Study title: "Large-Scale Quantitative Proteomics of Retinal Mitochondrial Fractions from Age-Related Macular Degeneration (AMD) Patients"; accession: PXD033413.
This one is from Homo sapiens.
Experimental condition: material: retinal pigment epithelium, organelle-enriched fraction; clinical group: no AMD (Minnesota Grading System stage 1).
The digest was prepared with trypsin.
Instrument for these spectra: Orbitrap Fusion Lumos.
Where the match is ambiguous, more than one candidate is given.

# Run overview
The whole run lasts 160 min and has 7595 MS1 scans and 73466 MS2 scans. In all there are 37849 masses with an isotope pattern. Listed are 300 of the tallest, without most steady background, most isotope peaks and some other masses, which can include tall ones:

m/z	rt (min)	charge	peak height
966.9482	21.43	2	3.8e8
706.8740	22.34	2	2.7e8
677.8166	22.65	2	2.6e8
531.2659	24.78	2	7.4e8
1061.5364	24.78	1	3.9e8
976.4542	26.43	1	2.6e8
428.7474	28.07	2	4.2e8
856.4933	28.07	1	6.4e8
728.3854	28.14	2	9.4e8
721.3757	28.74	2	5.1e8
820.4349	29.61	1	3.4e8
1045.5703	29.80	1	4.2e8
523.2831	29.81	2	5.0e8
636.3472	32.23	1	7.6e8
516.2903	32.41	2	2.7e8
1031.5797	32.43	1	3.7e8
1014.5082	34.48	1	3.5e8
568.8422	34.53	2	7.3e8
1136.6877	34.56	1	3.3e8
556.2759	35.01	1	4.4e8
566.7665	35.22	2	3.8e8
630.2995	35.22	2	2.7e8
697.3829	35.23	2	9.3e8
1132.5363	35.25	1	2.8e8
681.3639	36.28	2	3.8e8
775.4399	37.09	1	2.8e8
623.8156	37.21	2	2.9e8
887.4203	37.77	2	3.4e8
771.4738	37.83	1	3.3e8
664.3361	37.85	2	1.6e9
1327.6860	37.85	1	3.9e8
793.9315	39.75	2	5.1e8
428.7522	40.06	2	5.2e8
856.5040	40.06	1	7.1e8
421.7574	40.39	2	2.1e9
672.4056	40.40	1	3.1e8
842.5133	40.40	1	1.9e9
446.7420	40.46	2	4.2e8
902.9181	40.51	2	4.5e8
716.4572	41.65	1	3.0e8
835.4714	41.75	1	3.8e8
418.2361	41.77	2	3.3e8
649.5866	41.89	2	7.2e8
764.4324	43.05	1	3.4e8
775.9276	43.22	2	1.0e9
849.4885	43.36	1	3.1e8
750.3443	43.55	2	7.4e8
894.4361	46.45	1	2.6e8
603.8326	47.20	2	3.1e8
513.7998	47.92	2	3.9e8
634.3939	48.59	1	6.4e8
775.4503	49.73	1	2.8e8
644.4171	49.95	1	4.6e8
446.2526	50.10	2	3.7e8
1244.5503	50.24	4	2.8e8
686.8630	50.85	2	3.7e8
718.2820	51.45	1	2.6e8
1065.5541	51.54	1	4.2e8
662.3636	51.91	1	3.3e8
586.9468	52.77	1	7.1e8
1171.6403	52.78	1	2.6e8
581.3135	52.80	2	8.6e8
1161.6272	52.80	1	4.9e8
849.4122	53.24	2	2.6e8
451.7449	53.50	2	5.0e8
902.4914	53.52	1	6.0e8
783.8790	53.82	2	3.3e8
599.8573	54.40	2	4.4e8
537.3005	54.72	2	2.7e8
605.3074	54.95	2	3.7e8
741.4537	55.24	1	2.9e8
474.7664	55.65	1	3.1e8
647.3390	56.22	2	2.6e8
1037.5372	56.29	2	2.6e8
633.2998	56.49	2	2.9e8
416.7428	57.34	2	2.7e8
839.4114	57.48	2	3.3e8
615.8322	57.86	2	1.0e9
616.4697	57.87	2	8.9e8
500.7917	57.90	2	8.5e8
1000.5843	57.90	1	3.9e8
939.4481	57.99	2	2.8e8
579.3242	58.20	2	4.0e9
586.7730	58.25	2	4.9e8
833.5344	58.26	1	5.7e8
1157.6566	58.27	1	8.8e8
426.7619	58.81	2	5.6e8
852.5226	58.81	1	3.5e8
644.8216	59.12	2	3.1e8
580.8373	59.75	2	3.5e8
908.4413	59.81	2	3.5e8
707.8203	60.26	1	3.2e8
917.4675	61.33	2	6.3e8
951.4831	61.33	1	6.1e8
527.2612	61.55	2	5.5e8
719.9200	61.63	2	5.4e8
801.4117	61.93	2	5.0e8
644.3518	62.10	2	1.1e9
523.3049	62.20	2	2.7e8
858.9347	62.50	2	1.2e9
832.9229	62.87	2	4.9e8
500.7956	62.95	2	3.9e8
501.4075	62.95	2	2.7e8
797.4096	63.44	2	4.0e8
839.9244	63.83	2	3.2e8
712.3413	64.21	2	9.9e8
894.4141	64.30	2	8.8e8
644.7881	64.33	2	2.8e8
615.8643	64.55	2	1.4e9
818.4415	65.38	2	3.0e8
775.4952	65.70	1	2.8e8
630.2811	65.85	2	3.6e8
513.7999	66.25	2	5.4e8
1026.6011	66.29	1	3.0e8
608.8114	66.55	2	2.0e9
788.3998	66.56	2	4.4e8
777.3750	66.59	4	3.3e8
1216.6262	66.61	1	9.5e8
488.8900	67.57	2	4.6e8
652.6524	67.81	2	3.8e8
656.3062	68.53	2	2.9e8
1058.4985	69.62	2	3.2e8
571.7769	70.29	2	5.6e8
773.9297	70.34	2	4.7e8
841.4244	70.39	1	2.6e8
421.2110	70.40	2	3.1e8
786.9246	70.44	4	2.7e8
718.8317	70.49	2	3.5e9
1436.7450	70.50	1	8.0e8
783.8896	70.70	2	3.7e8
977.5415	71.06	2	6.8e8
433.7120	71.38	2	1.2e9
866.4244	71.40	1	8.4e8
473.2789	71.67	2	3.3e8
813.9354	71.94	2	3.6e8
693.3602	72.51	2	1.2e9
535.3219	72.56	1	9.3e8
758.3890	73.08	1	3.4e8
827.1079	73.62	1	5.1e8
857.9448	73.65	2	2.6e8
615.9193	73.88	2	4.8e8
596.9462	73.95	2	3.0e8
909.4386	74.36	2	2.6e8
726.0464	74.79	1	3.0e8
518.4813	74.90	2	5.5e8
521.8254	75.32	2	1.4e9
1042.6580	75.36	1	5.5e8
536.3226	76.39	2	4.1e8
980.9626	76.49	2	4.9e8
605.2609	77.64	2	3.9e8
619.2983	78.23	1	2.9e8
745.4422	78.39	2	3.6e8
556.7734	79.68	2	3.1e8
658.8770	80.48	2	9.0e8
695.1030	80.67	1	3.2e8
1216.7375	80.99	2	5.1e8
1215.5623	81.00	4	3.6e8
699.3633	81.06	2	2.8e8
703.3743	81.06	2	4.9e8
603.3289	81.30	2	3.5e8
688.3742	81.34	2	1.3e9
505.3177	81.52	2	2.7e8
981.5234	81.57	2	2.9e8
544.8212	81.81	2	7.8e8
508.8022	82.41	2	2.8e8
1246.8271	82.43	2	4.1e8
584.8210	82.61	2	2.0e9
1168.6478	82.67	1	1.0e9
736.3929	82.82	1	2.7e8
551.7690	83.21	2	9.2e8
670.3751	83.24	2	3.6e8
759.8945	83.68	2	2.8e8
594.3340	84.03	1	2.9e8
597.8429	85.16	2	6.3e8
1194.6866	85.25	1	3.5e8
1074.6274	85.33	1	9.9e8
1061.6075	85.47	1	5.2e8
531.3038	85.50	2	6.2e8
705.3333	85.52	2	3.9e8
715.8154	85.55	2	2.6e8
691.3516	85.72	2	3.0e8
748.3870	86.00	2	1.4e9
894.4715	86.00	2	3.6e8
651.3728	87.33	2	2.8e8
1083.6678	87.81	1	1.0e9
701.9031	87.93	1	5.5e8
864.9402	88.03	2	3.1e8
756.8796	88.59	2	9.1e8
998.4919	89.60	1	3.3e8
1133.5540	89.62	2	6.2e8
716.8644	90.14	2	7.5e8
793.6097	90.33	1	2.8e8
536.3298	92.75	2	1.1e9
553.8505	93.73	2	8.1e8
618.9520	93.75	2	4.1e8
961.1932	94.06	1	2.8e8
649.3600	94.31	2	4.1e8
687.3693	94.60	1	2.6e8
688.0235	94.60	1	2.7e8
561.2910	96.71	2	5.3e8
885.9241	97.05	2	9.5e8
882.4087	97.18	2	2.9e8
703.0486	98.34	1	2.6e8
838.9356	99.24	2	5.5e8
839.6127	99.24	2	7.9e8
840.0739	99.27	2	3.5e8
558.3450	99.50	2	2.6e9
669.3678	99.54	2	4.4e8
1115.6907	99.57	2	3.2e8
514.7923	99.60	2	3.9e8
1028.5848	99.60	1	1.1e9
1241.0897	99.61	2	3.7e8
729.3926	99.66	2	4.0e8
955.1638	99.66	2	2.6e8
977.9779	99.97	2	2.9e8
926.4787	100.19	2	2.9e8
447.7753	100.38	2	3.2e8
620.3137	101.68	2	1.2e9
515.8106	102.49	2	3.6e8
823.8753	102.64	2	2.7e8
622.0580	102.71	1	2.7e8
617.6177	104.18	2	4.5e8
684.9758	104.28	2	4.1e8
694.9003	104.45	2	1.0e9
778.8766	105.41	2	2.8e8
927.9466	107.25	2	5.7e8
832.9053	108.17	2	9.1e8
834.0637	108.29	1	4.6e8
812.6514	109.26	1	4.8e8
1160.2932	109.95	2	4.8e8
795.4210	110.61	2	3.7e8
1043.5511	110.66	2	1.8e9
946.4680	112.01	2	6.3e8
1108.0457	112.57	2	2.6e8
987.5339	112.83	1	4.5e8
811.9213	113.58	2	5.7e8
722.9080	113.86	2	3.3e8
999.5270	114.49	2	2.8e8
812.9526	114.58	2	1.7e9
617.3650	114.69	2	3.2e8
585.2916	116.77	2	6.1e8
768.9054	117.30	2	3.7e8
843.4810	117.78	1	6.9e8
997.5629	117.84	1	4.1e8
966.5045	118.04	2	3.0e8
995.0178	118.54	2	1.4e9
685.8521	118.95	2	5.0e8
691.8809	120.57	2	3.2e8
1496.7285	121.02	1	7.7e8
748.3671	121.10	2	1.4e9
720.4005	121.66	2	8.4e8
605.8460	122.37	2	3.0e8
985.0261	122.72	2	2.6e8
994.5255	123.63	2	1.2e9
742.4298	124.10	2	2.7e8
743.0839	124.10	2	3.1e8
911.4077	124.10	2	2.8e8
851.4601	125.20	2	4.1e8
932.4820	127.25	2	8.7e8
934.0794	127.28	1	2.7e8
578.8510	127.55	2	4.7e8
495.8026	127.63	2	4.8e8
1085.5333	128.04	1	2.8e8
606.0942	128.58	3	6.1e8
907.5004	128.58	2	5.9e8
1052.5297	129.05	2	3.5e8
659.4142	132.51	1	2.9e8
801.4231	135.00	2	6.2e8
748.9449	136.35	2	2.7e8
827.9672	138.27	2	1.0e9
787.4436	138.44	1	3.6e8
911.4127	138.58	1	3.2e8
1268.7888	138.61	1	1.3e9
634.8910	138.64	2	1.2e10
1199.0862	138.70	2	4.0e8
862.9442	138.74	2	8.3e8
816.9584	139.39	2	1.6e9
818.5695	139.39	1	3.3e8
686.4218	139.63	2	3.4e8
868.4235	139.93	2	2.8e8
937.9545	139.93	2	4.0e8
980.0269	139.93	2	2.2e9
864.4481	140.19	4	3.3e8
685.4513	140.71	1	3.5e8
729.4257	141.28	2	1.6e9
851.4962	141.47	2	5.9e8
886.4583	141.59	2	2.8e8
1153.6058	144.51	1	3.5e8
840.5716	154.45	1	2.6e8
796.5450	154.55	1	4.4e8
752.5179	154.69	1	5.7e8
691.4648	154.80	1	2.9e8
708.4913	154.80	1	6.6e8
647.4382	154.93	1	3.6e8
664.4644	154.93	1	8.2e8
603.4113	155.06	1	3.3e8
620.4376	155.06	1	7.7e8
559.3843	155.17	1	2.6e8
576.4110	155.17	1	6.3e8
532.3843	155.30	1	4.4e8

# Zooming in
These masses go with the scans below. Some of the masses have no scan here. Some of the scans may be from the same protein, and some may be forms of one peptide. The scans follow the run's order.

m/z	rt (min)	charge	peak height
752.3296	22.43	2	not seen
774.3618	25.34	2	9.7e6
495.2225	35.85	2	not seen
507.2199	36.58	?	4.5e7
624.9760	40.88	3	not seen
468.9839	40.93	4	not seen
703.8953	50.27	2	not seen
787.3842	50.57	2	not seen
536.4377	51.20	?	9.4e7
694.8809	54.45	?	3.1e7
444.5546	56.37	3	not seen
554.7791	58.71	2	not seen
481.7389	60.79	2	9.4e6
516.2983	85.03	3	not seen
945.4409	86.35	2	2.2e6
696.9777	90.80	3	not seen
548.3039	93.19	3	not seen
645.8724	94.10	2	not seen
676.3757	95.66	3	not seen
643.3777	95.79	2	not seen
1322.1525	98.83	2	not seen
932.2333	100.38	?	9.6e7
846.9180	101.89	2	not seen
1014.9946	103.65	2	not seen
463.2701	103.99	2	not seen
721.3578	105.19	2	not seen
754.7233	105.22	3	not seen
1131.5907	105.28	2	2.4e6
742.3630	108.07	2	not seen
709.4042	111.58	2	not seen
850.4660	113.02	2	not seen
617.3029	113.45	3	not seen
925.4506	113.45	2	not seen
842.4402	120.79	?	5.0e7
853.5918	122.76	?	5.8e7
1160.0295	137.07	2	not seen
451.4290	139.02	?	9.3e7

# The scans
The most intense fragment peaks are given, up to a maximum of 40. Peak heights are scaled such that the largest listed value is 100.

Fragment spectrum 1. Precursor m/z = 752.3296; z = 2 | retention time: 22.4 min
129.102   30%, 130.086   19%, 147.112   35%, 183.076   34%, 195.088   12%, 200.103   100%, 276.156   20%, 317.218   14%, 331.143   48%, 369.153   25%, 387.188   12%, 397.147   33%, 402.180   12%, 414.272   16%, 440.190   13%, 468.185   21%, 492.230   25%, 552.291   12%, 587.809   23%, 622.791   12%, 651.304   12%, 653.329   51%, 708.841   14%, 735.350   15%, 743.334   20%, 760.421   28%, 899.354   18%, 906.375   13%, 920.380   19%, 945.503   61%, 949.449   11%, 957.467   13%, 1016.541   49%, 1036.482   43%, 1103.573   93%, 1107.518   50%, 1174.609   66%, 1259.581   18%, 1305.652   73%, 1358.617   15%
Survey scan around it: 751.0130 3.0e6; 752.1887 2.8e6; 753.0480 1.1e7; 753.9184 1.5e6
Peptide: SN[+0.9840]GHASTDQLSEEK
Probability: 0.98
Protein: Ras-related protein Rab-27A (RAB27A, P51159)
What each peak is:
129.102  y1-H2O
130.086  y1-NH3
147.112  y1
276.156  y2
369.153  a4
387.188  y3-H2O
397.147  b4
440.190  a5
468.185  b5
492.230  y4
622.791  y11++
651.304  y12++
743.334  p-H2O++
899.354  b9
949.449  y8
1036.482  y9
1107.518  y10

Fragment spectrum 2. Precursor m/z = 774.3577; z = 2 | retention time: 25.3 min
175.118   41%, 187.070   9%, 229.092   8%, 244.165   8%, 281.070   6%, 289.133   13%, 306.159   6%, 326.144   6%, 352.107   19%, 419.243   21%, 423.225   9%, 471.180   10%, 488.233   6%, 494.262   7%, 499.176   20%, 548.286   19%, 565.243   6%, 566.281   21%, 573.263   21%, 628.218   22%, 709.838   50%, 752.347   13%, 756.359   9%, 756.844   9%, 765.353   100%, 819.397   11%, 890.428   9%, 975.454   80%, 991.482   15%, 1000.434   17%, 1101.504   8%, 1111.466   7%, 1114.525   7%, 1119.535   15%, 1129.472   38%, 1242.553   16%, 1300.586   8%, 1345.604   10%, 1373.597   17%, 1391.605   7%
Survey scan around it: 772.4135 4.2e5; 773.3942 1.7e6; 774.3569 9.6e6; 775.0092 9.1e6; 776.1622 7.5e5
Peptide: ETGERPSNEEIMR
Probability: 0.99
Protein: Mitochondrial proton/calcium exchanger protein (LETM1, O95202)
What each peak is:
175.118  y1
187.070  int(GE)
289.133  y2-NH3
306.159  y2
419.243  y3
488.233  y8++
548.286  y4
565.243  b10++
566.281  y9++
573.263  b5
709.838  y12++
765.353  p-H2O++
975.454  y8
1000.434  b9
1111.466  b10-H2O
1114.525  y9-NH3
1129.472  b10
1242.553  b11
1300.586  y11-NH3
1345.604  a12
1373.597  b12

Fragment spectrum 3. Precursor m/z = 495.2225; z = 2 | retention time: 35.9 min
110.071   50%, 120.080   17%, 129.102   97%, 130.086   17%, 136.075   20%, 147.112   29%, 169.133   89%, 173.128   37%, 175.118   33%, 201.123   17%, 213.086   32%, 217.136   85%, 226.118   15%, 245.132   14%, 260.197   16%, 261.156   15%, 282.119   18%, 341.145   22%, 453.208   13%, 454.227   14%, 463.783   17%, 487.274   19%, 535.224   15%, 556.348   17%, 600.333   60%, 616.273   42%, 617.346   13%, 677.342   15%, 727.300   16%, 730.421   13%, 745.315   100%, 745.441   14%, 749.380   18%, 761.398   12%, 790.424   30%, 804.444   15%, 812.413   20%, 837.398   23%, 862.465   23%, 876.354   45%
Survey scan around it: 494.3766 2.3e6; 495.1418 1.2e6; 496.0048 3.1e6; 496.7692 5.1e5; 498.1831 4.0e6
Peptide: LMEYYDR
Probability: 0.99
Protein: Malonate--CoA ligase ACSF3, mitochondrial (ACSF3, Q4G176)
What each peak is:
136.075  imm(Y)
175.118  y1
217.136  a2
245.132  b2
453.208  y3
616.273  y4
727.300  y5-H2O
745.315  y5
876.354  y6

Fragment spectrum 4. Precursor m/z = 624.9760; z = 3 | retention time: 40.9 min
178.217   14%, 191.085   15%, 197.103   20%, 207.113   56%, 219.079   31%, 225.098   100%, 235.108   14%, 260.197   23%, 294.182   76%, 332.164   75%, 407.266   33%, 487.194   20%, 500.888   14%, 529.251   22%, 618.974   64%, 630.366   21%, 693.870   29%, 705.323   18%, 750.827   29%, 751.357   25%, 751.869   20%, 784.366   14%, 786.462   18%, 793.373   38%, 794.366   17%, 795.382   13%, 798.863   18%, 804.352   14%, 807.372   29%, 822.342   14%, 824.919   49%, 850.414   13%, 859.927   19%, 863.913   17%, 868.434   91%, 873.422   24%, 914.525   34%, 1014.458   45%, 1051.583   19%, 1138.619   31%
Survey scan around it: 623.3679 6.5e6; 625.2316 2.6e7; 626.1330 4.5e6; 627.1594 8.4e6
Peptide: HSFDTFSHQRPC[+57.0215]LLK
Probability: 0.99
Protein: Aldehyde dehydrogenase family 3 member A2 (ALDH3A2, P51648)
What each peak is:
197.103  a2
207.113  int(SF-CO)
225.098  b2
235.108  int(SF)
260.197  y2
487.194  b4
618.974  p-H2O+++
630.366  y5
693.870  y11++
750.827  b12++
786.462  y6
798.863  b13-NH3++
807.372  b13++
822.342  b7
824.919  y13++
859.927  y14-NH3++
863.913  b14++
868.434  y14++
914.525  y7
1051.583  y8
1138.619  y9

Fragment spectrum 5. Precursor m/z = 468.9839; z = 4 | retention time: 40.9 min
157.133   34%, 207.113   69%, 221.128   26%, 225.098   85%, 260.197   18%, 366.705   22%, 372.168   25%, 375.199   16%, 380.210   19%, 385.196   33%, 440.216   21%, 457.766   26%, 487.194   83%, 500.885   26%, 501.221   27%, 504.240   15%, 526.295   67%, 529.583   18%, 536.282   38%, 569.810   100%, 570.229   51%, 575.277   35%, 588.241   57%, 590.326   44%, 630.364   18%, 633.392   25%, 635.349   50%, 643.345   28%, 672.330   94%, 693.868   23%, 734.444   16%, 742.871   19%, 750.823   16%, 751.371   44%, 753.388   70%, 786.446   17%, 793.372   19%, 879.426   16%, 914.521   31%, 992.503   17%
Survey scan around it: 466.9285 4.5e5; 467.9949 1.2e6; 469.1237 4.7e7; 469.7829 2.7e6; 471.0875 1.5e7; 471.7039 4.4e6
Same neutral mass as scan 4, in a different charge state and at about the same time. Recurring here: that scan's b2, b4, b12++, y2, y5, y7 and y11++.
Peptide: HSFDTFSHQRPC[+57.0215]LLK
Probability: 0.99
Protein: Aldehyde dehydrogenase family 3 member A2 (ALDH3A2, P51648)
What each peak is:
225.098  b2
260.197  y2
372.168  b3
380.210  y9+++
457.766  y7++
487.194  b4
500.885  b12+++
501.221  b12+++ M+1
526.295  y8++
569.810  y9++
570.229  b5-H2O
588.241  b5
630.364  y5
643.345  y10++
693.868  y11++
742.871  y12-NH3++
750.823  b12++
914.521  y7
Likely co-fragmented peptide: GIHVEVPPAEAER (3+, m/z 468.58): y3 375.199, y4 504.240, b5 536.282, y5 575.277, b6 635.349, y6 672.330

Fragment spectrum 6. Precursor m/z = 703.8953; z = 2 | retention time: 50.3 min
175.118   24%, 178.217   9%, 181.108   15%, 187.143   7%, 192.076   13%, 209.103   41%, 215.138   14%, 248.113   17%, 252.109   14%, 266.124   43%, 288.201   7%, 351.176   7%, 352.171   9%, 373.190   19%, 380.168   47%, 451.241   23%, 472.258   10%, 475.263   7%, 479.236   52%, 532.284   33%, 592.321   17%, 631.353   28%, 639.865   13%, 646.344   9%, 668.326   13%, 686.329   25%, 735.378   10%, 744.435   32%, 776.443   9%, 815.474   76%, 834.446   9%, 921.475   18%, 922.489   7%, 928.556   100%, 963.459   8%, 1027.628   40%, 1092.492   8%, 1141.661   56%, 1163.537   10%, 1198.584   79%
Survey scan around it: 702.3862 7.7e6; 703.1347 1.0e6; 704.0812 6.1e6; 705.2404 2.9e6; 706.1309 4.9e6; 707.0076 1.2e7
Peptide: AGHNVIALVGGATAR
Probability: 0.99
Protein: Tyrosine--tRNA ligase, mitochondrial (YARS2, Q9Y2Z4)
What each peak is:
175.118  y1
248.113  b3-H2O
252.109  int(HN)
266.124  b3
351.176  int(HNV)
352.171  a4
380.168  b4
451.241  a5
475.263  y5
479.236  b5
532.284  y6
592.321  b6
631.353  y7
639.865  y13++
744.435  y8
776.443  b8
815.474  y9
928.556  y10
1027.628  y11
1141.661  y12

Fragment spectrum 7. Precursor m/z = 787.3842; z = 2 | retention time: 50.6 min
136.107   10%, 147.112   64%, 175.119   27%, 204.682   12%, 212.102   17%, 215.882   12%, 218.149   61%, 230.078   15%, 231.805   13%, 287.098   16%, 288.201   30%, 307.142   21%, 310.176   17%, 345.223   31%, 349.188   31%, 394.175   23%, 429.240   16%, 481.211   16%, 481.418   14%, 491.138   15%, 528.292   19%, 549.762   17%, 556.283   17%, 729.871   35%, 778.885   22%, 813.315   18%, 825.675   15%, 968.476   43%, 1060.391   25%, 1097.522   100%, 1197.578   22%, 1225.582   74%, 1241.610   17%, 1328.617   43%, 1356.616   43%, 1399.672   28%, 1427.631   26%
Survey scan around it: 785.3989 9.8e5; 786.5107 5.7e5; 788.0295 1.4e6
Peptide: DNGIRPSS[+27.9949]LEQMAK
Probability: 0.45
Not ruled out: DNGIRPS[+27.9949]SLEQMAK, probability 0.45
These differ only in where the modification sits.
Protein: Trifunctional enzyme subunit beta, mitochondrial (HADHB, P55084)
What each peak is for the leading candidate:
147.112  y1
218.149  y2
230.078  b2
287.098  b3
349.188  y3
528.292  a5
556.283  b5
729.871  y13++
968.476  b9
1097.522  b10
1197.578  a11
1225.582  b11
1328.617  a12
1356.616  b12

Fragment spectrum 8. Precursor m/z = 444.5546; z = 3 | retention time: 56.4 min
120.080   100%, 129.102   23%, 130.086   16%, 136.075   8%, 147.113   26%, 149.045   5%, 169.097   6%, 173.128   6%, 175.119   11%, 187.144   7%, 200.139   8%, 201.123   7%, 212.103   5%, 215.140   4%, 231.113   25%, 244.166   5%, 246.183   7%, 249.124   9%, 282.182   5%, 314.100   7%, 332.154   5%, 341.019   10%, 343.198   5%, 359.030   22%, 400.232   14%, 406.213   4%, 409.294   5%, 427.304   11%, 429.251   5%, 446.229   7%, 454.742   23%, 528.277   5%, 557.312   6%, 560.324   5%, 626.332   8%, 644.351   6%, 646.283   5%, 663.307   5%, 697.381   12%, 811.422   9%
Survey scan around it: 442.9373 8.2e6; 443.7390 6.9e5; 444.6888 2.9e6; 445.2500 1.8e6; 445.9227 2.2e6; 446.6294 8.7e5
Peptide: EFFPNHQWVK
Probability: 0.99
Protein: Tyrosine-protein phosphatase non-receptor type 1 (PTPN1, P18031)
What each peak is:
120.080  imm(F)
129.102  y1-H2O
130.086  y1-NH3
147.113  y1
212.103  int(PN)
246.183  y2
249.124  a2
406.213  y6++
446.229  y7-NH3++
454.742  y7++
528.277  y8++
560.324  y4
663.307  int(PNHQW)
697.381  y5
811.422  y6

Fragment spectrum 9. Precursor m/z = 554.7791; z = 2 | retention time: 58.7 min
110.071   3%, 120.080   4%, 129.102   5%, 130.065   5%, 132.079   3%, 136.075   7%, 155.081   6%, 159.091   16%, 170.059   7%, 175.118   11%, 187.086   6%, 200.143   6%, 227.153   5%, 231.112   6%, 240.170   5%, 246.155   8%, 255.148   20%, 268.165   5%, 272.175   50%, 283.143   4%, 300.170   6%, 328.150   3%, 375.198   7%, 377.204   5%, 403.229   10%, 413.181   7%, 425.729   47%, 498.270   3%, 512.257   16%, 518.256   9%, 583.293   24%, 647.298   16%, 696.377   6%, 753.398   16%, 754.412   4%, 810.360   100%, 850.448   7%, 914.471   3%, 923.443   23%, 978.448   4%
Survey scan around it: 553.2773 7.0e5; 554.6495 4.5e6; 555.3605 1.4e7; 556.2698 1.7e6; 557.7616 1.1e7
Peptide: [-17.0265]-QFPGLAHEAR
Probability: 0.99
Protein: Protein O-linked-mannose beta-1,4-N-acetylglucosaminyltransferase 2 (POMGNT2, Q8NAT1)
What each peak is:
110.071  imm(H)
120.080  imm(F)
175.118  y1
231.112  a2
246.155  y2
268.165  int(PGL)
283.143  y5-H2O++
375.198  y3
377.204  y7++
413.181  b4
425.729  y8++
512.257  y4
583.293  y5
696.377  y6
753.398  y7
850.448  y8

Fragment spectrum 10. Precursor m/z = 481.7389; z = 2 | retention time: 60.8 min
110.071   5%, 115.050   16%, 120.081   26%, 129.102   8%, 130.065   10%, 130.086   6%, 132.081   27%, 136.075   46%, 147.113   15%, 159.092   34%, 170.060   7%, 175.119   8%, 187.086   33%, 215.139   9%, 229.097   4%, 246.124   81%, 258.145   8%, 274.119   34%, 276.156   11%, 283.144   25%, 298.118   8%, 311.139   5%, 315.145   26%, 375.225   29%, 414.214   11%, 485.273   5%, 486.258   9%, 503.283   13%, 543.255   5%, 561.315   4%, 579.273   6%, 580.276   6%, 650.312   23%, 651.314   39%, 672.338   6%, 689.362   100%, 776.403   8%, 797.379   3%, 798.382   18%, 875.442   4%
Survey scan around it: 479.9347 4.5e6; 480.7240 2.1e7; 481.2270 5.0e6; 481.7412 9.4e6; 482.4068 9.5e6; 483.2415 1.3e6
Peptide: SWWQVEK
Probability: 0.99
Protein: Synaptic vesicle membrane protein VAT-1 homolog-like (VAT1L, Q9HCJ6)
What each peak is:
129.102  y1-H2O
130.086  y1-NH3
147.113  y1
159.092  imm(W)
246.124  a2
258.145  y2-H2O
274.119  b2
276.156  y2
315.145  int(WQ)
375.225  y3
414.214  int(WQV)
485.273  y4-H2O
486.258  y4-NH3
503.283  y4
543.255  int(WQVE)
672.338  y5-NH3
689.362  y5
875.442  y6

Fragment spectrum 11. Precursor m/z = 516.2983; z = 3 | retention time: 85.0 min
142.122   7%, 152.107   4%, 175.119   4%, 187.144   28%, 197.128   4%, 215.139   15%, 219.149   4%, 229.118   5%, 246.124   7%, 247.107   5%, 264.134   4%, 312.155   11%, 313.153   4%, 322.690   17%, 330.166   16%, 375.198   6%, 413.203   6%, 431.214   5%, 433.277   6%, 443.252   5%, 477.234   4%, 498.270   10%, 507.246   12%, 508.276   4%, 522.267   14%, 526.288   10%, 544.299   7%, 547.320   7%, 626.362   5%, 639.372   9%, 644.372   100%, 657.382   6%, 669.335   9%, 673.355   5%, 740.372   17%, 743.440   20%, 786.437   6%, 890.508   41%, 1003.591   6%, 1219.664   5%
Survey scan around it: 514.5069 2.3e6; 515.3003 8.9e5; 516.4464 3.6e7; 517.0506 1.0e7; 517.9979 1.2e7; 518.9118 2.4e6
Peptide: LTLDTIFVPNTGKK
Probability: 0.99
Protein: Non-selective voltage-gated ion channel VDAC3 (VDAC3, Q9Y277)
What each peak is:
187.144  a2
197.128  b2-H2O
215.139  b2
229.118  int(LD)
312.155  int(TLD-H2O)
313.153  int(PNT)
322.690  y6++
330.166  int(TLD)
431.214  int(TLDT)
433.277  y4
443.252  b4
477.234  int(DTIF)
498.270  int(PNTGK)
526.288  b5-H2O
544.299  b5
547.320  y5
626.362  y6-H2O
639.372  b6-H2O
644.372  y6
657.382  b6
743.440  y7
786.437  b7-H2O
890.508  y8
1003.591  y9
1219.664  y11

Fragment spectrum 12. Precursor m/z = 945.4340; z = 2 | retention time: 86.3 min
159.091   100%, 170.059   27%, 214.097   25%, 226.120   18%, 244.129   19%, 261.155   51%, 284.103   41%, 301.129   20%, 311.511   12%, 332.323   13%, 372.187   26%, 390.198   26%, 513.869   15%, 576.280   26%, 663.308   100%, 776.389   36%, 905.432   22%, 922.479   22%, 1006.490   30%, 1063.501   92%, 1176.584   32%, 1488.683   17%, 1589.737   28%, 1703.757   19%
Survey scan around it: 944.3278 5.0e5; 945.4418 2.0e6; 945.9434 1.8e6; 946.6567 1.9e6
Peptide: WNTD[-18.0106]NTLGTEISWENK
Probability: 0.60
Not ruled out: WNTDNT[-18.0106]LGTEISWENK, probability 0.25
These differ only in where the modification sits.
Protein: Non-selective voltage-gated ion channel VDAC3 (VDAC3, Q9Y277)
What each peak is for the leading candidate:
159.091  imm(W)
244.129  y2-NH3
261.155  y2
284.103  b2-NH3
301.129  b2
372.187  y3-H2O
390.198  y3
576.280  y4
663.308  y5
776.389  y6
905.432  y7
1006.490  y8
1063.501  y9
1176.584  y10
1488.683  y13
1589.737  y14

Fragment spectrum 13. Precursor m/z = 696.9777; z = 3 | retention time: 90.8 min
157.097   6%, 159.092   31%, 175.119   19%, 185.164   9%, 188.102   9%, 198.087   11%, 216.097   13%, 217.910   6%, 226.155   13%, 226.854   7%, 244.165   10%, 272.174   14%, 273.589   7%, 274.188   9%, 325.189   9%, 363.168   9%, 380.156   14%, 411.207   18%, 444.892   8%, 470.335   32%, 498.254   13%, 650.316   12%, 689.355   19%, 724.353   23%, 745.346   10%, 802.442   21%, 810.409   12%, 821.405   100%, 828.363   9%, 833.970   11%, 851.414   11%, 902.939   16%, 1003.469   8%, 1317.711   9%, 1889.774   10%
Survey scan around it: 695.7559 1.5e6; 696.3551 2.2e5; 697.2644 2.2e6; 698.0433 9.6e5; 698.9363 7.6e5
Peptide: NTFWDVDGSM[+15.9949]VPPEWHR
Probability: 0.90
Protein: NADH dehydrogenase [ubiquinone] 1 alpha subcomplex subunit 12 (NDUFA12, Q9UI09)
What each peak is:
159.092  imm(W)
175.119  y1
188.102  a2
198.087  b2-H2O
216.097  b2
363.168  b3
411.207  y6++
498.254  y3
724.353  y5
821.405  y6

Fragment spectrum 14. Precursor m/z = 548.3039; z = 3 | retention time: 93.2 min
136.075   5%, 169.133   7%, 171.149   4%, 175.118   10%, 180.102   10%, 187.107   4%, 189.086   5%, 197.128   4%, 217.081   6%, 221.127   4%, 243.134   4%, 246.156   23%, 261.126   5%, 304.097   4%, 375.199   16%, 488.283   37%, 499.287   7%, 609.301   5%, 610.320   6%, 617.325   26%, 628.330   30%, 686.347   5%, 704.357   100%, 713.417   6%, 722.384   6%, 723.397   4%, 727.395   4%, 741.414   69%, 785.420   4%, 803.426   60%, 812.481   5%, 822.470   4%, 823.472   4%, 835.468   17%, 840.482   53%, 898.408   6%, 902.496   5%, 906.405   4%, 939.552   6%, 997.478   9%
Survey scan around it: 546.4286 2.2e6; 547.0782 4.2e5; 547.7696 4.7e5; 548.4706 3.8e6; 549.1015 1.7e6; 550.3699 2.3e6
Peptide: KQELELVVSELEAR
Probability: 0.99
Protein: Myosin-14 (MYH14, Q7Z406)
What each peak is:
175.118  y1
187.107  int(VS)
189.086  int(SE-CO)
217.081  int(SE)
243.134  int(EL)
246.156  y2
375.199  y3
488.283  y4
499.287  b4
610.320  b5-H2O
617.325  y5
628.330  b5
686.347  y6-H2O
704.357  y6
713.417  a6
723.397  b6-H2O
741.414  b6
785.420  y7-H2O
803.426  y7
822.470  b7-H2O
840.482  b7
902.496  y8
939.552  b8

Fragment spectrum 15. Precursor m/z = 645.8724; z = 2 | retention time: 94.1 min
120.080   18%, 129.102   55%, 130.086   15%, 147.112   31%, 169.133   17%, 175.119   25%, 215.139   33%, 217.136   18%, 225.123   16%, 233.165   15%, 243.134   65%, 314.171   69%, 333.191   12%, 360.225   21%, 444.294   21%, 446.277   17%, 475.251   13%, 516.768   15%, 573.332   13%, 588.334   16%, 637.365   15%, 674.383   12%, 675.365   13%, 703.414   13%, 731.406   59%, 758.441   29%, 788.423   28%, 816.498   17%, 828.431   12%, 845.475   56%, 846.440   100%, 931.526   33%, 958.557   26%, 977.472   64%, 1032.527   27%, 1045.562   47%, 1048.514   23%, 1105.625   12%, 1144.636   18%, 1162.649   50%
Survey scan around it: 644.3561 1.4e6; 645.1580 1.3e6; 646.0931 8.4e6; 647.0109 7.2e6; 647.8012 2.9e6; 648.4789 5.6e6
Peptide: KGFLSGLLDNVK
Probability: 0.99
Protein: Mitochondrial import inner membrane translocase subunit TIM44 (TIMM44, O43615)
What each peak is:
120.080  imm(F)
129.102  y1-H2O
130.086  y1-NH3
147.112  y1
333.191  b3
360.225  y3
446.277  b4
475.251  y4
588.334  y5
637.365  p-NH3++
703.414  b7
758.441  y7
816.498  b8
845.475  y8
931.526  b9
958.557  y9
1045.562  b10
1105.625  y10
1144.636  b11
1162.649  y11

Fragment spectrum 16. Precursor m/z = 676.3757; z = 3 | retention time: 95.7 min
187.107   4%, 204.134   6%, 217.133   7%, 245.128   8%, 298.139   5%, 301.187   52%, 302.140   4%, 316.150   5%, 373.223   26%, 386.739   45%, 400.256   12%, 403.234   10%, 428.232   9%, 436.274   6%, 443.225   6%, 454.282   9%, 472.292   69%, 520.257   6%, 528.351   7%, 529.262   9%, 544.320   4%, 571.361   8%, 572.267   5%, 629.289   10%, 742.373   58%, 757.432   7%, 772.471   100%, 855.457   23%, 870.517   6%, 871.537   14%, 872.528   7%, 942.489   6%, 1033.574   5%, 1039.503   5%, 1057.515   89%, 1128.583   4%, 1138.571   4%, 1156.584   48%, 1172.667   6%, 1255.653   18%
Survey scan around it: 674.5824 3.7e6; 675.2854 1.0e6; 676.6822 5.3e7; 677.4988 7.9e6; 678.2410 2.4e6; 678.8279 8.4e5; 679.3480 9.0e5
Peptide: KAQDEGLLSDVVPFKVPGK
Probability: 0.99
Protein: Trifunctional enzyme subunit beta, mitochondrial (HADHB, P55084)
What each peak is:
187.107  y2-NH3
204.134  y2
217.133  int(PF-CO)
245.128  int(PF)
298.139  int(LSD-H2O)
301.187  y3
316.150  int(LSD)
373.223  int(PFK)
386.739  y7++
400.256  y4
428.232  b8++
436.274  y8++
443.225  b4
472.292  int(VPFK)
520.257  b10-H2O++
528.351  y5
529.262  b10++
572.267  b5
629.289  b6
742.373  b7
772.471  y7
855.457  b8
871.537  y8
942.489  b9
1039.503  b10-H2O
1057.515  b10
1128.583  a11
1138.571  b11-H2O
1156.584  b11
1172.667  y11
1255.653  b12

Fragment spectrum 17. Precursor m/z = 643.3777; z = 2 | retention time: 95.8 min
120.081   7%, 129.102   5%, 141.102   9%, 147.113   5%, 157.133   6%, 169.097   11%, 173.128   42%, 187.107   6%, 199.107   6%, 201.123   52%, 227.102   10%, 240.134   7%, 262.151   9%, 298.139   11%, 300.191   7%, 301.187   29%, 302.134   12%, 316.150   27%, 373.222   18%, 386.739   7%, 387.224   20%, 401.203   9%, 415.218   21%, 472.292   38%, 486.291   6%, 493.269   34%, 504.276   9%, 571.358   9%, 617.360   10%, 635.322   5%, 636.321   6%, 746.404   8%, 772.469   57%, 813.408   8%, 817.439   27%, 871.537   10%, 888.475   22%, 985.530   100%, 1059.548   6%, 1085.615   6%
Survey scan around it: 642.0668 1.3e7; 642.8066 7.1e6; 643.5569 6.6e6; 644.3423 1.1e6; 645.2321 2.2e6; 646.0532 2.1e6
Against scan 16, this peptide measures about 741.36 Da lighter. The peaks in common include scan 16's y3, y7, y7++ and y8. Shifted by that mass: scan 16's b9 to 201.123 (b2 here), b10 to 316.150 (b3 here), b11 to 415.218 (b4 here).
Peptide: LSDVVPFKVPGK
Probability: 0.99
Protein: Trifunctional enzyme subunit beta, mitochondrial (HADHB, P55084)
What each peak is:
120.081  imm(F)
129.102  y1-H2O
147.113  y1
173.128  a2
187.107  y2-NH3
201.123  b2
298.139  b3-H2O
301.187  y3
302.134  int(SDV)
316.150  b3
373.222  int(PFK)
386.739  y7++
387.224  a4
401.203  int(SDVV)
415.218  b4
472.292  int(VPFK)
772.469  y7
871.537  y8

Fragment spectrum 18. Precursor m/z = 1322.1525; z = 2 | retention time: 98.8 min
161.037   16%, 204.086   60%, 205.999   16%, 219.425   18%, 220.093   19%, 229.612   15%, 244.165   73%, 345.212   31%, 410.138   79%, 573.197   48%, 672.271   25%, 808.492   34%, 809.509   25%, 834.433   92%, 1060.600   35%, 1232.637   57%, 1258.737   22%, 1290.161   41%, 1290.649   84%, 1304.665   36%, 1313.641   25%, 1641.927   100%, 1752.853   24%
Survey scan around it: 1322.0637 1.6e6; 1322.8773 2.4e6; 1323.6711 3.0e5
Peptide: DFM[+15.9949]YVSQDPKDQLLLGPTYATPK
Probability: 0.90
Protein: Trifunctional enzyme subunit beta, mitochondrial (HADHB, P55084)
What each peak is:
244.165  y2
345.212  y3
410.138  b3
573.197  b4
672.271  b5
834.433  y8
1060.600  y10
1313.641  p-NH3++
1641.927  y15

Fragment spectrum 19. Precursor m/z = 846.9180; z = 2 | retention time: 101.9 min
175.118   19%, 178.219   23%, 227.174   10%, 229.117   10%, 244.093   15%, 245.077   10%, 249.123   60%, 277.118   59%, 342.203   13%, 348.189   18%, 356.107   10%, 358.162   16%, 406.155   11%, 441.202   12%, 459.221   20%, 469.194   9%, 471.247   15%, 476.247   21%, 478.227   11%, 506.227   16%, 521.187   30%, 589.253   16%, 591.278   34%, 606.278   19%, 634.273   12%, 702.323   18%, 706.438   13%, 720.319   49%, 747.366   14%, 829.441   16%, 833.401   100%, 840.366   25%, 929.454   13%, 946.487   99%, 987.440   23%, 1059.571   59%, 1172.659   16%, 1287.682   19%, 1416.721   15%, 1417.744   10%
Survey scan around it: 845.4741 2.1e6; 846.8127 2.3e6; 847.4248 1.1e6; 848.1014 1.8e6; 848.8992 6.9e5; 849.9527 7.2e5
Peptide: FEEDLLLLEDQNSK
Probability: 0.99
Protein: Myosin-14 (MYH14, Q7Z406)
What each peak is:
227.174  int(LL)
229.117  int(DL)
244.093  int(DQ)
245.077  int(ED)
249.123  a2
277.118  b2
342.203  int(DLL)
348.189  y3
358.162  int(EDL)
459.221  y4-NH3
471.247  int(EDLL)
476.247  y4
521.187  b4
591.278  y5
606.278  a5
634.273  b5
720.319  y6
747.366  b6
833.401  y7
929.454  y8-NH3
946.487  y8
1059.571  y9
1172.659  y10
1287.682  y11
1416.721  y12

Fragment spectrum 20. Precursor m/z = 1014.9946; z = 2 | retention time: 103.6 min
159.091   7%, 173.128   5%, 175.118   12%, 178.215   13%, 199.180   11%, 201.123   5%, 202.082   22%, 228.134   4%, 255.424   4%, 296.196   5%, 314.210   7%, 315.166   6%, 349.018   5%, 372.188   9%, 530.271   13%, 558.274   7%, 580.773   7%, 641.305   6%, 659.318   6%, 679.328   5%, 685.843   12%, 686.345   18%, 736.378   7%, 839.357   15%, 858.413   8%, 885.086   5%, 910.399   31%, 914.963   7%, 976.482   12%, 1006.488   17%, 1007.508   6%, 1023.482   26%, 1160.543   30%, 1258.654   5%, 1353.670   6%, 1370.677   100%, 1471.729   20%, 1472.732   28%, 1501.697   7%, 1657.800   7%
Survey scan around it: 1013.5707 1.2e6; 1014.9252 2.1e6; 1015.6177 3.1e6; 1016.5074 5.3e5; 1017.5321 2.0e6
Peptide: SNLGWTPLHLAC[+57.0215]YFGHR
Probability: 0.99
Protein: Oxysterol-binding protein-related protein 1 (OSBPL1A, Q9BXW6)
What each peak is:
159.091  imm(W)
175.118  y1
202.082  b2
228.134  int(NL)
315.166  b3
372.188  b4
530.271  a5
558.274  b5
580.773  y9++
641.305  b6-H2O
659.318  b6
679.328  y5
685.843  y11++
686.345  y11++ M+1
839.357  y6
910.399  y7
1006.488  p-NH3++
1023.482  y8
1160.543  y9
1353.670  y11-NH3
1370.677  y11
1471.729  y12
1472.732  y12 M+1
1657.800  y13

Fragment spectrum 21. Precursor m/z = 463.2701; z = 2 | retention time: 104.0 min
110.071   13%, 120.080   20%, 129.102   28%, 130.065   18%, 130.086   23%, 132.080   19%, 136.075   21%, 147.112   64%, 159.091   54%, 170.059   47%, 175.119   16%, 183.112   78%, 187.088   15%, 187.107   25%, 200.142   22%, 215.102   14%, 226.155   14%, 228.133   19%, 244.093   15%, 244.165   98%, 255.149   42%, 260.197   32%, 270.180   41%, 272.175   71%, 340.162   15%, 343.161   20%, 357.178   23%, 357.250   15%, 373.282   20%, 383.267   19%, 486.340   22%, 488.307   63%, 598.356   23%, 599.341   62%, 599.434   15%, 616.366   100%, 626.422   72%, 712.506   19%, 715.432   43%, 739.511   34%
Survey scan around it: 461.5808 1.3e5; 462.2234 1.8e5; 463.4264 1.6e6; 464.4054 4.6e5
Peptide: [-17.0265]-QVVQDLLK
Probability: 0.99
Protein: Oxysterol-binding protein-related protein 1 (OSBPL1A, Q9BXW6)
What each peak is:
129.102  y1-H2O
130.086  y1-NH3
147.112  y1
183.112  a2
260.197  y2
343.161  int(VQD)
357.178  int(QDL)
373.282  y3
488.307  y4
598.356  y5-H2O
599.341  y5-NH3
616.366  y5
715.432  y6

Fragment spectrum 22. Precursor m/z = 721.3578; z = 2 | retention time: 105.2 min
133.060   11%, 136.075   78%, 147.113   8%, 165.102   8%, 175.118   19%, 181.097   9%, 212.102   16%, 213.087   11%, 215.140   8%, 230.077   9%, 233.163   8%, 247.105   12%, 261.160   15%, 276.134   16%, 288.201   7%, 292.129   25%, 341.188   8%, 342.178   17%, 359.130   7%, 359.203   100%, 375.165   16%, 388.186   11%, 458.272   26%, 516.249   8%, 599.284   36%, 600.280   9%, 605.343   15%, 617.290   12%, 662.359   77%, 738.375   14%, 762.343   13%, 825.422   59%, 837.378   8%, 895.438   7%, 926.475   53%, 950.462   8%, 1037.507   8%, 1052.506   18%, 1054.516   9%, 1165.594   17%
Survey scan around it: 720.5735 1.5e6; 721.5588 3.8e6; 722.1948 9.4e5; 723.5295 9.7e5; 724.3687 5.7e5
Peptide: [-17.0265]-QIYQTYGFVPSR
Probability: 0.99
Protein: Heat shock 70 kDa protein 13 (HSPA13, P48723)
What each peak is:
136.075  imm(Y)
175.118  y1
292.129  int(YQ)
341.188  y3-H2O
342.178  y3-NH3
359.203  y3
388.186  b3
458.272  y4
516.249  b4
599.284  b5-H2O
605.343  y5
617.290  b5
662.359  y6
762.343  b6-H2O
825.422  y7
837.378  b7
926.475  y8
1037.507  y9-NH3
1054.516  y9

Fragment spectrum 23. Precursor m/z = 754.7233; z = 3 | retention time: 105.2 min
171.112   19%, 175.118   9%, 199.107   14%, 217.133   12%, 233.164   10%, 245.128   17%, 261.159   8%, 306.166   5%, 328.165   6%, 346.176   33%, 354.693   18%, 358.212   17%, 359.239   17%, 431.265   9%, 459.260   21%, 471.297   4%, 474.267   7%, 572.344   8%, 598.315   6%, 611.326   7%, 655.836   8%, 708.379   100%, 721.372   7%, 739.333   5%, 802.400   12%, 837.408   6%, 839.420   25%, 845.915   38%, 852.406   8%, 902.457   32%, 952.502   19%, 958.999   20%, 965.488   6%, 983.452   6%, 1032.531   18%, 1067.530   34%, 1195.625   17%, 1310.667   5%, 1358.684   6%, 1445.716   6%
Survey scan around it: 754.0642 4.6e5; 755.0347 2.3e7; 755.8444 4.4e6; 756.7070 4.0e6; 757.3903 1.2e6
Peptide: TPFLLSGTSYKDLMPHDLAR
Probability: 0.99
Protein: Trifunctional enzyme subunit beta, mitochondrial (HADHB, P55084)
What each peak is:
171.112  a2
175.118  y1
199.107  b2
217.133  int(PF-CO)
233.164  int(FL-CO)
245.128  int(PF)
261.159  int(FL)
306.166  y5++
328.165  b3-H2O
346.176  b3
354.693  y6++
358.212  int(PFL)
359.239  y3
431.265  a4
459.260  b4
471.297  int(PFLL)
474.267  y4
572.344  b5
598.315  b11++
611.326  y5
655.836  b12++
708.379  y6
802.400  y14++
837.408  y15-NH3++
839.420  y7
845.915  y15++
902.457  y16++
952.502  y8
958.999  y17++
1032.531  y18++
1067.530  b10
1195.625  b11
1310.667  b12
1358.684  y11
1445.716  y12

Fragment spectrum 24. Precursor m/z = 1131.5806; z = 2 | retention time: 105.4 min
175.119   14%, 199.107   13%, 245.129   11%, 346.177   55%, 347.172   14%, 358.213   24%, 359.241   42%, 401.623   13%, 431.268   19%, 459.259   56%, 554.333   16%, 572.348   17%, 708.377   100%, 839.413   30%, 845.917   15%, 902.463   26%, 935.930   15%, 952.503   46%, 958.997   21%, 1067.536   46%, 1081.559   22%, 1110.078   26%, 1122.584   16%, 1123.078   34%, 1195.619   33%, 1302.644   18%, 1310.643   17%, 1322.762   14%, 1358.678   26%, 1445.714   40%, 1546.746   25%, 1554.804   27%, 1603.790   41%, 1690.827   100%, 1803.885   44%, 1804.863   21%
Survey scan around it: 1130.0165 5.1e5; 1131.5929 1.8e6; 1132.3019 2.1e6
The same neutral mass as scan 23, at another charge and at about the same time. The peaks in common include scan 23's y6, y7, y8, y11, y12, y15++, y16++ and y17++.
Peptide: TPFLLSGTSYKDLMPHDLAR
Probability: 0.99
Protein: Trifunctional enzyme subunit beta, mitochondrial (HADHB, P55084)
What each peak is:
175.119  y1
199.107  b2
245.129  int(PF)
346.177  b3
358.213  int(PFL)
359.241  y3
431.268  a4
459.259  b4
554.333  b5-H2O
572.348  b5
708.377  y6
839.413  y7
845.917  y15++
902.463  y16++
952.503  y8
958.997  y17++
1067.536  b10
1122.584  p-H2O++
1123.078  p-NH3++
1195.619  b11
1310.643  b12
1358.678  y11
1445.714  y12
1546.746  y13
1554.804  b14
1603.790  y14
1690.827  y15
1803.885  y16

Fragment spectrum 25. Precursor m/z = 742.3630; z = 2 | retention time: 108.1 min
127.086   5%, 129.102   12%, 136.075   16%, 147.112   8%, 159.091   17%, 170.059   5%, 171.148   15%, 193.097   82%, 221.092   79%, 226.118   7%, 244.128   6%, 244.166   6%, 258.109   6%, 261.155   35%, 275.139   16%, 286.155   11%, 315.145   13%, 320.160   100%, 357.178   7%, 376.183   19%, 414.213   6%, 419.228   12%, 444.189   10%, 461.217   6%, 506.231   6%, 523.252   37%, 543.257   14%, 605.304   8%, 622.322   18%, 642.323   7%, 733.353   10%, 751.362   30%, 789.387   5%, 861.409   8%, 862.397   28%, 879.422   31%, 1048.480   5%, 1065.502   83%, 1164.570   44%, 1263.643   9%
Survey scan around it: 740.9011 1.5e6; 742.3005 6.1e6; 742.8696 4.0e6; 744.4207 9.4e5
Peptide: GYVVWQEVFDNK
Probability: 0.99
Protein: Beta-hexosaminidase subunit alpha (HEXA, P06865)
What each peak is:
129.102  y1-H2O
136.075  imm(Y)
147.112  y1
159.091  imm(W)
193.097  a2
221.092  b2
244.128  y2-NH3
258.109  int(QE)
261.155  y2
286.155  int(VW)
315.145  int(WQ)
320.160  b3
357.178  int(QEV)
376.183  y3
414.213  int(VWQ)
419.228  b4
444.189  int(WQE)
506.231  y4-NH3
523.252  y4
543.257  int(VWQE)
605.304  b5
622.322  y5
751.362  y6
861.409  y7-H2O
862.397  b7
879.422  y7
1048.480  y8-NH3
1065.502  y8
1164.570  y9
1263.643  y10

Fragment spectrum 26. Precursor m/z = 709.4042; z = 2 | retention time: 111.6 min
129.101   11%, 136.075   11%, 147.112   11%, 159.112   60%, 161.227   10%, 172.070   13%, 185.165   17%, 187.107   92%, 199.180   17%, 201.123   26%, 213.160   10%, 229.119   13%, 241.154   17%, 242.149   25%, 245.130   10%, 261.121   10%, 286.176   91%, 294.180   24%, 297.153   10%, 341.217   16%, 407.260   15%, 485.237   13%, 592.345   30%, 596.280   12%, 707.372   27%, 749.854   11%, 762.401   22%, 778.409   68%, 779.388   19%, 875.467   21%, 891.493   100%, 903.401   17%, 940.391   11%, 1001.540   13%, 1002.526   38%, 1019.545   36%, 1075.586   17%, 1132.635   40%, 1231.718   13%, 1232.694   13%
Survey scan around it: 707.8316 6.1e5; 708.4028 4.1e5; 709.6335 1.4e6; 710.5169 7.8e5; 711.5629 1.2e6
Peptide: SVVLQLADGQIFK
Probability: 0.99
Protein: Elongator complex protein 1 (ELP1, O95163)
What each peak is:
129.101  y1-H2O
147.112  y1
159.112  a2
185.165  int(VL-CO)
187.107  b2
213.160  int(VL)
242.149  int(LQ)
286.176  b3
294.180  y2
341.217  int(VLQ)
592.345  y5
707.372  y6
778.409  y7
891.493  y8
1001.540  y9-H2O
1002.526  y9-NH3
1019.545  y9
1132.635  y10

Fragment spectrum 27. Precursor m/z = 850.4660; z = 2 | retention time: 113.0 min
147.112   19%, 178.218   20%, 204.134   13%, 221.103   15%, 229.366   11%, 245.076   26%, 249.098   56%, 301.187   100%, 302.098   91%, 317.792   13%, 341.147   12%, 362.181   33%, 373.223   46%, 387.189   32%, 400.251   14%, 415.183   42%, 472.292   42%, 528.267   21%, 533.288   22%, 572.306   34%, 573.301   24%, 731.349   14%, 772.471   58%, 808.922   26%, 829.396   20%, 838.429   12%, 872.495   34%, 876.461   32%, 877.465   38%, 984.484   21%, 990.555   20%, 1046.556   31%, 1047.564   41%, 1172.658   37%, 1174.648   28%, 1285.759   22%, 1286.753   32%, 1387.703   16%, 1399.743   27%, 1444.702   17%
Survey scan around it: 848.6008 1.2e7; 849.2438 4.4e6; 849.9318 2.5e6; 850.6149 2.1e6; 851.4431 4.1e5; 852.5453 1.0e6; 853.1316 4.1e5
Compared with scan 16, the neutral mass is about 327.19 Da lighter. Shared peaks include scan 16's y2, y3, y4, y7 and y11. Moved by the same mass: scan 16's b5 to 245.076 (b2 here), b6 to 302.098 (b3 here), b7 to 415.183 (b4 here), b8 to 528.267 (b5 here), b11 to 829.396 (b8 here).
Peptide: DEGLLSDVVPFKVPGK
Probability: 0.99
Protein: Trifunctional enzyme subunit beta, mitochondrial (HADHB, P55084)
What each peak is:
147.112  y1
204.134  y2
245.076  b2
301.187  y3
302.098  b3
373.223  int(PFK)
387.189  a4
400.251  y4
415.183  b4
472.292  int(VPFK)
528.267  b5
772.471  y7
829.396  b8
1172.658  y11
1285.759  y12
1286.753  y12 M+1
1399.743  b13

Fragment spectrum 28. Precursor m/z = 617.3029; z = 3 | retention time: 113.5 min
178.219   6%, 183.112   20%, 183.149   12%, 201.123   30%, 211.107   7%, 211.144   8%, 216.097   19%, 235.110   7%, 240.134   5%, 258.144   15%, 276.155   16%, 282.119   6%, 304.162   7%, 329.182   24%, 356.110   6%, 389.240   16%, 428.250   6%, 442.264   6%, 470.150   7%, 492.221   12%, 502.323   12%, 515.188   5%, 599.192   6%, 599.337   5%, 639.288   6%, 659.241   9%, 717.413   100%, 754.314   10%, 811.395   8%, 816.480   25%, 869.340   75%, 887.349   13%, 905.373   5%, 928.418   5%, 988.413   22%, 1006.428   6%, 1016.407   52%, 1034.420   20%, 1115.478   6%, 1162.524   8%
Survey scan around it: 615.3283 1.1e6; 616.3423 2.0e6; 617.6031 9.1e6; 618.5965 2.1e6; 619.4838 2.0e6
Peptide: EVGSHFDDFVTNLIEK
Probability: 0.90
Protein: Sterol O-acyltransferase 1 (SOAT1, P35610)
What each peak is:
201.123  a2
211.107  b2-H2O
216.097  int(TN)
258.144  a3
276.155  y2
282.119  int(GSH)
329.182  int(TNL)
389.240  y3
428.250  int(VTNL)
442.264  int(TNLI)
492.221  b5-H2O
502.323  y4
515.188  int(HFDD)
599.337  y5-NH3
639.288  b6-H2O
717.413  y6
754.314  b7-H2O
811.395  y14++
816.480  y7
869.340  b8-H2O
887.349  b8
1006.428  a9
1016.407  b9-H2O
1034.420  b9
1115.478  b10-H2O

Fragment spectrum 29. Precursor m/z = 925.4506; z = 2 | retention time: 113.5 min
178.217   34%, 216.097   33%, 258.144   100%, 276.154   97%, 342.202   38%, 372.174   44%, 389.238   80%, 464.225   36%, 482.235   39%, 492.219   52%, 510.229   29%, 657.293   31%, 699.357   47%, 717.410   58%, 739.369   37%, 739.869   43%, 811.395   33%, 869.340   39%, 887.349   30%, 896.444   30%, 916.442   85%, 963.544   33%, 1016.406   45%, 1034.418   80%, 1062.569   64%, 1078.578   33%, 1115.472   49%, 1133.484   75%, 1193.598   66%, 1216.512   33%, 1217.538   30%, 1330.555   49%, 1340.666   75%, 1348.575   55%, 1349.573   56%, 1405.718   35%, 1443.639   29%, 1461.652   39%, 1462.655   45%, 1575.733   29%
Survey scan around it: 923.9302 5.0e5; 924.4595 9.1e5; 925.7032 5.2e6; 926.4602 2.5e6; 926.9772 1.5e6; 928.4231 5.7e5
The same neutral mass as scan 28, in a different charge state and at about the same time. The peaks in common include scan 28's b8, b9, y2, y3, y6 and y14++.
Peptide: EVGSHFDDFVTNLIEK
Probability: 0.99
Protein: Sterol O-acyltransferase 1 (SOAT1, P35610)
What each peak is:
216.097  int(TN)
258.144  a3
276.154  y2
389.238  y3
482.235  a5
492.219  b5-H2O
510.229  b5
657.293  b6
717.410  y6
739.369  y12++
739.869  y12++ M+1
811.395  y14++
869.340  b8-H2O
887.349  b8
916.442  p-H2O++
963.544  y8
1016.406  b9-H2O
1034.418  b9
1078.578  y9
1115.472  b10-H2O
1133.484  b10
1193.598  y10
1216.512  b11-H2O
1330.555  b12-H2O
1340.666  y11
1348.575  b12
1349.573  b12 M+1
1443.639  b13-H2O
1461.652  b13
1462.655  b13 M+1

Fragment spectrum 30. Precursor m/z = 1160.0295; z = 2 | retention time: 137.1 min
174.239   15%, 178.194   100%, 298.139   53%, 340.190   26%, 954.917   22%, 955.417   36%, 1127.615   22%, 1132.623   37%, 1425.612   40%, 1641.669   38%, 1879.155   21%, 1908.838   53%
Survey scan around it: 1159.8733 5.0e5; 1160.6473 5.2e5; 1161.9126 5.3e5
Peptide: APELPAVSEFSTSETMGHSADR
Probability: 0.60
Protein: Trifunctional enzyme subunit beta, mitochondrial (HADHB, P55084), if the peptide is right
What each peak is:
298.139  b3
954.917  y18++
955.417  y18++ M+1
1425.612  y13
1641.669  y15
1908.838  y18

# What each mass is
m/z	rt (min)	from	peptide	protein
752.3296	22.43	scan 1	SN[+0.9840]GHASTDQLSEEK	RAB27A
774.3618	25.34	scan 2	ETGERPSNEEIMR	LETM1
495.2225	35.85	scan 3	LMEYYDR	ACSF3
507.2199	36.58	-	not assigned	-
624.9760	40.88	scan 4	HSFDTFSHQRPC[+57.0215]LLK	ALDH3A2
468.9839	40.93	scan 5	HSFDTFSHQRPC[+57.0215]LLK	ALDH3A2
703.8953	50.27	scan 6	AGHNVIALVGGATAR	YARS2
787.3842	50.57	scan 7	DNGIRPSS[+27.9949]LEQMAK (site uncertain)	HADHB
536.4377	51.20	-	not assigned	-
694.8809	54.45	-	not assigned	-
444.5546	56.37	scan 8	EFFPNHQWVK	PTPN1
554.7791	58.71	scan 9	[-17.0265]-QFPGLAHEAR	POMGNT2
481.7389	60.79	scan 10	SWWQVEK	VAT1L
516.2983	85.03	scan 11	LTLDTIFVPNTGKK	VDAC3
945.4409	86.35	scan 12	WNTD[-18.0106]NTLGTEISWENK (site uncertain)	VDAC3
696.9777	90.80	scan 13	NTFWDVDGSM[+15.9949]VPPEWHR	NDUFA12
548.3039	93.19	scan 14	KQELELVVSELEAR	MYH14
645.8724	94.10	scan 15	KGFLSGLLDNVK	TIMM44
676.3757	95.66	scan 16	KAQDEGLLSDVVPFKVPGK	HADHB
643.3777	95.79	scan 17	LSDVVPFKVPGK	HADHB
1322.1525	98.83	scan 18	DFM[+15.9949]YVSQDPKDQLLLGPTYATPK	HADHB
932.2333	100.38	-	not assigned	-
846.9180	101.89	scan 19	FEEDLLLLEDQNSK	MYH14
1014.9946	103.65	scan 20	SNLGWTPLHLAC[+57.0215]YFGHR	OSBPL1A
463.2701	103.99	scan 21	[-17.0265]-QVVQDLLK	OSBPL1A
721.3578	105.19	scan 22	[-17.0265]-QIYQTYGFVPSR	HSPA13
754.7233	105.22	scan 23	TPFLLSGTSYKDLMPHDLAR	HADHB
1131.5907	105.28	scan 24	TPFLLSGTSYKDLMPHDLAR	HADHB
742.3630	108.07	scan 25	GYVVWQEVFDNK	HEXA
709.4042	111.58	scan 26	SVVLQLADGQIFK	ELP1
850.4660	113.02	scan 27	DEGLLSDVVPFKVPGK	HADHB
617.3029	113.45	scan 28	EVGSHFDDFVTNLIEK	SOAT1
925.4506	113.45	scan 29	EVGSHFDDFVTNLIEK	SOAT1
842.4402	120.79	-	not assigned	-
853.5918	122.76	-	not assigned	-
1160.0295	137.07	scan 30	APELPAVSEFSTSETMGHSADR (uncertain)	HADHB, if the peptide is right
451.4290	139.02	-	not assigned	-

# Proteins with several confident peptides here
- Scans 7, 16, 17, 18, 23, 24 and 27: 6 peptides of Trifunctional enzyme subunit beta, mitochondrial (HADHB, P55084). These scans cover residues 62-81, 254-272, 278-291 and 339-361 of its 474 residues. Scan 30 may belong here too.
- Scans 11 and 12: 2 peptides of Non-selective voltage-gated ion channel VDAC3 (VDAC3, Q9Y277). These scans cover residues 75-90 and 97-110 of its 283 residues.
- Scans 14 and 19: 2 peptides of Myosin-14 (MYH14, Q7Z406). These scans cover residues 934-947 and 1000-1013 of its 1995 residues.
- Scans 20 and 21: 2 peptides of Oxysterol-binding protein-related protein 1 (OSBPL1A, Q9BXW6). These scans cover residues 45-69 of its 950 residues.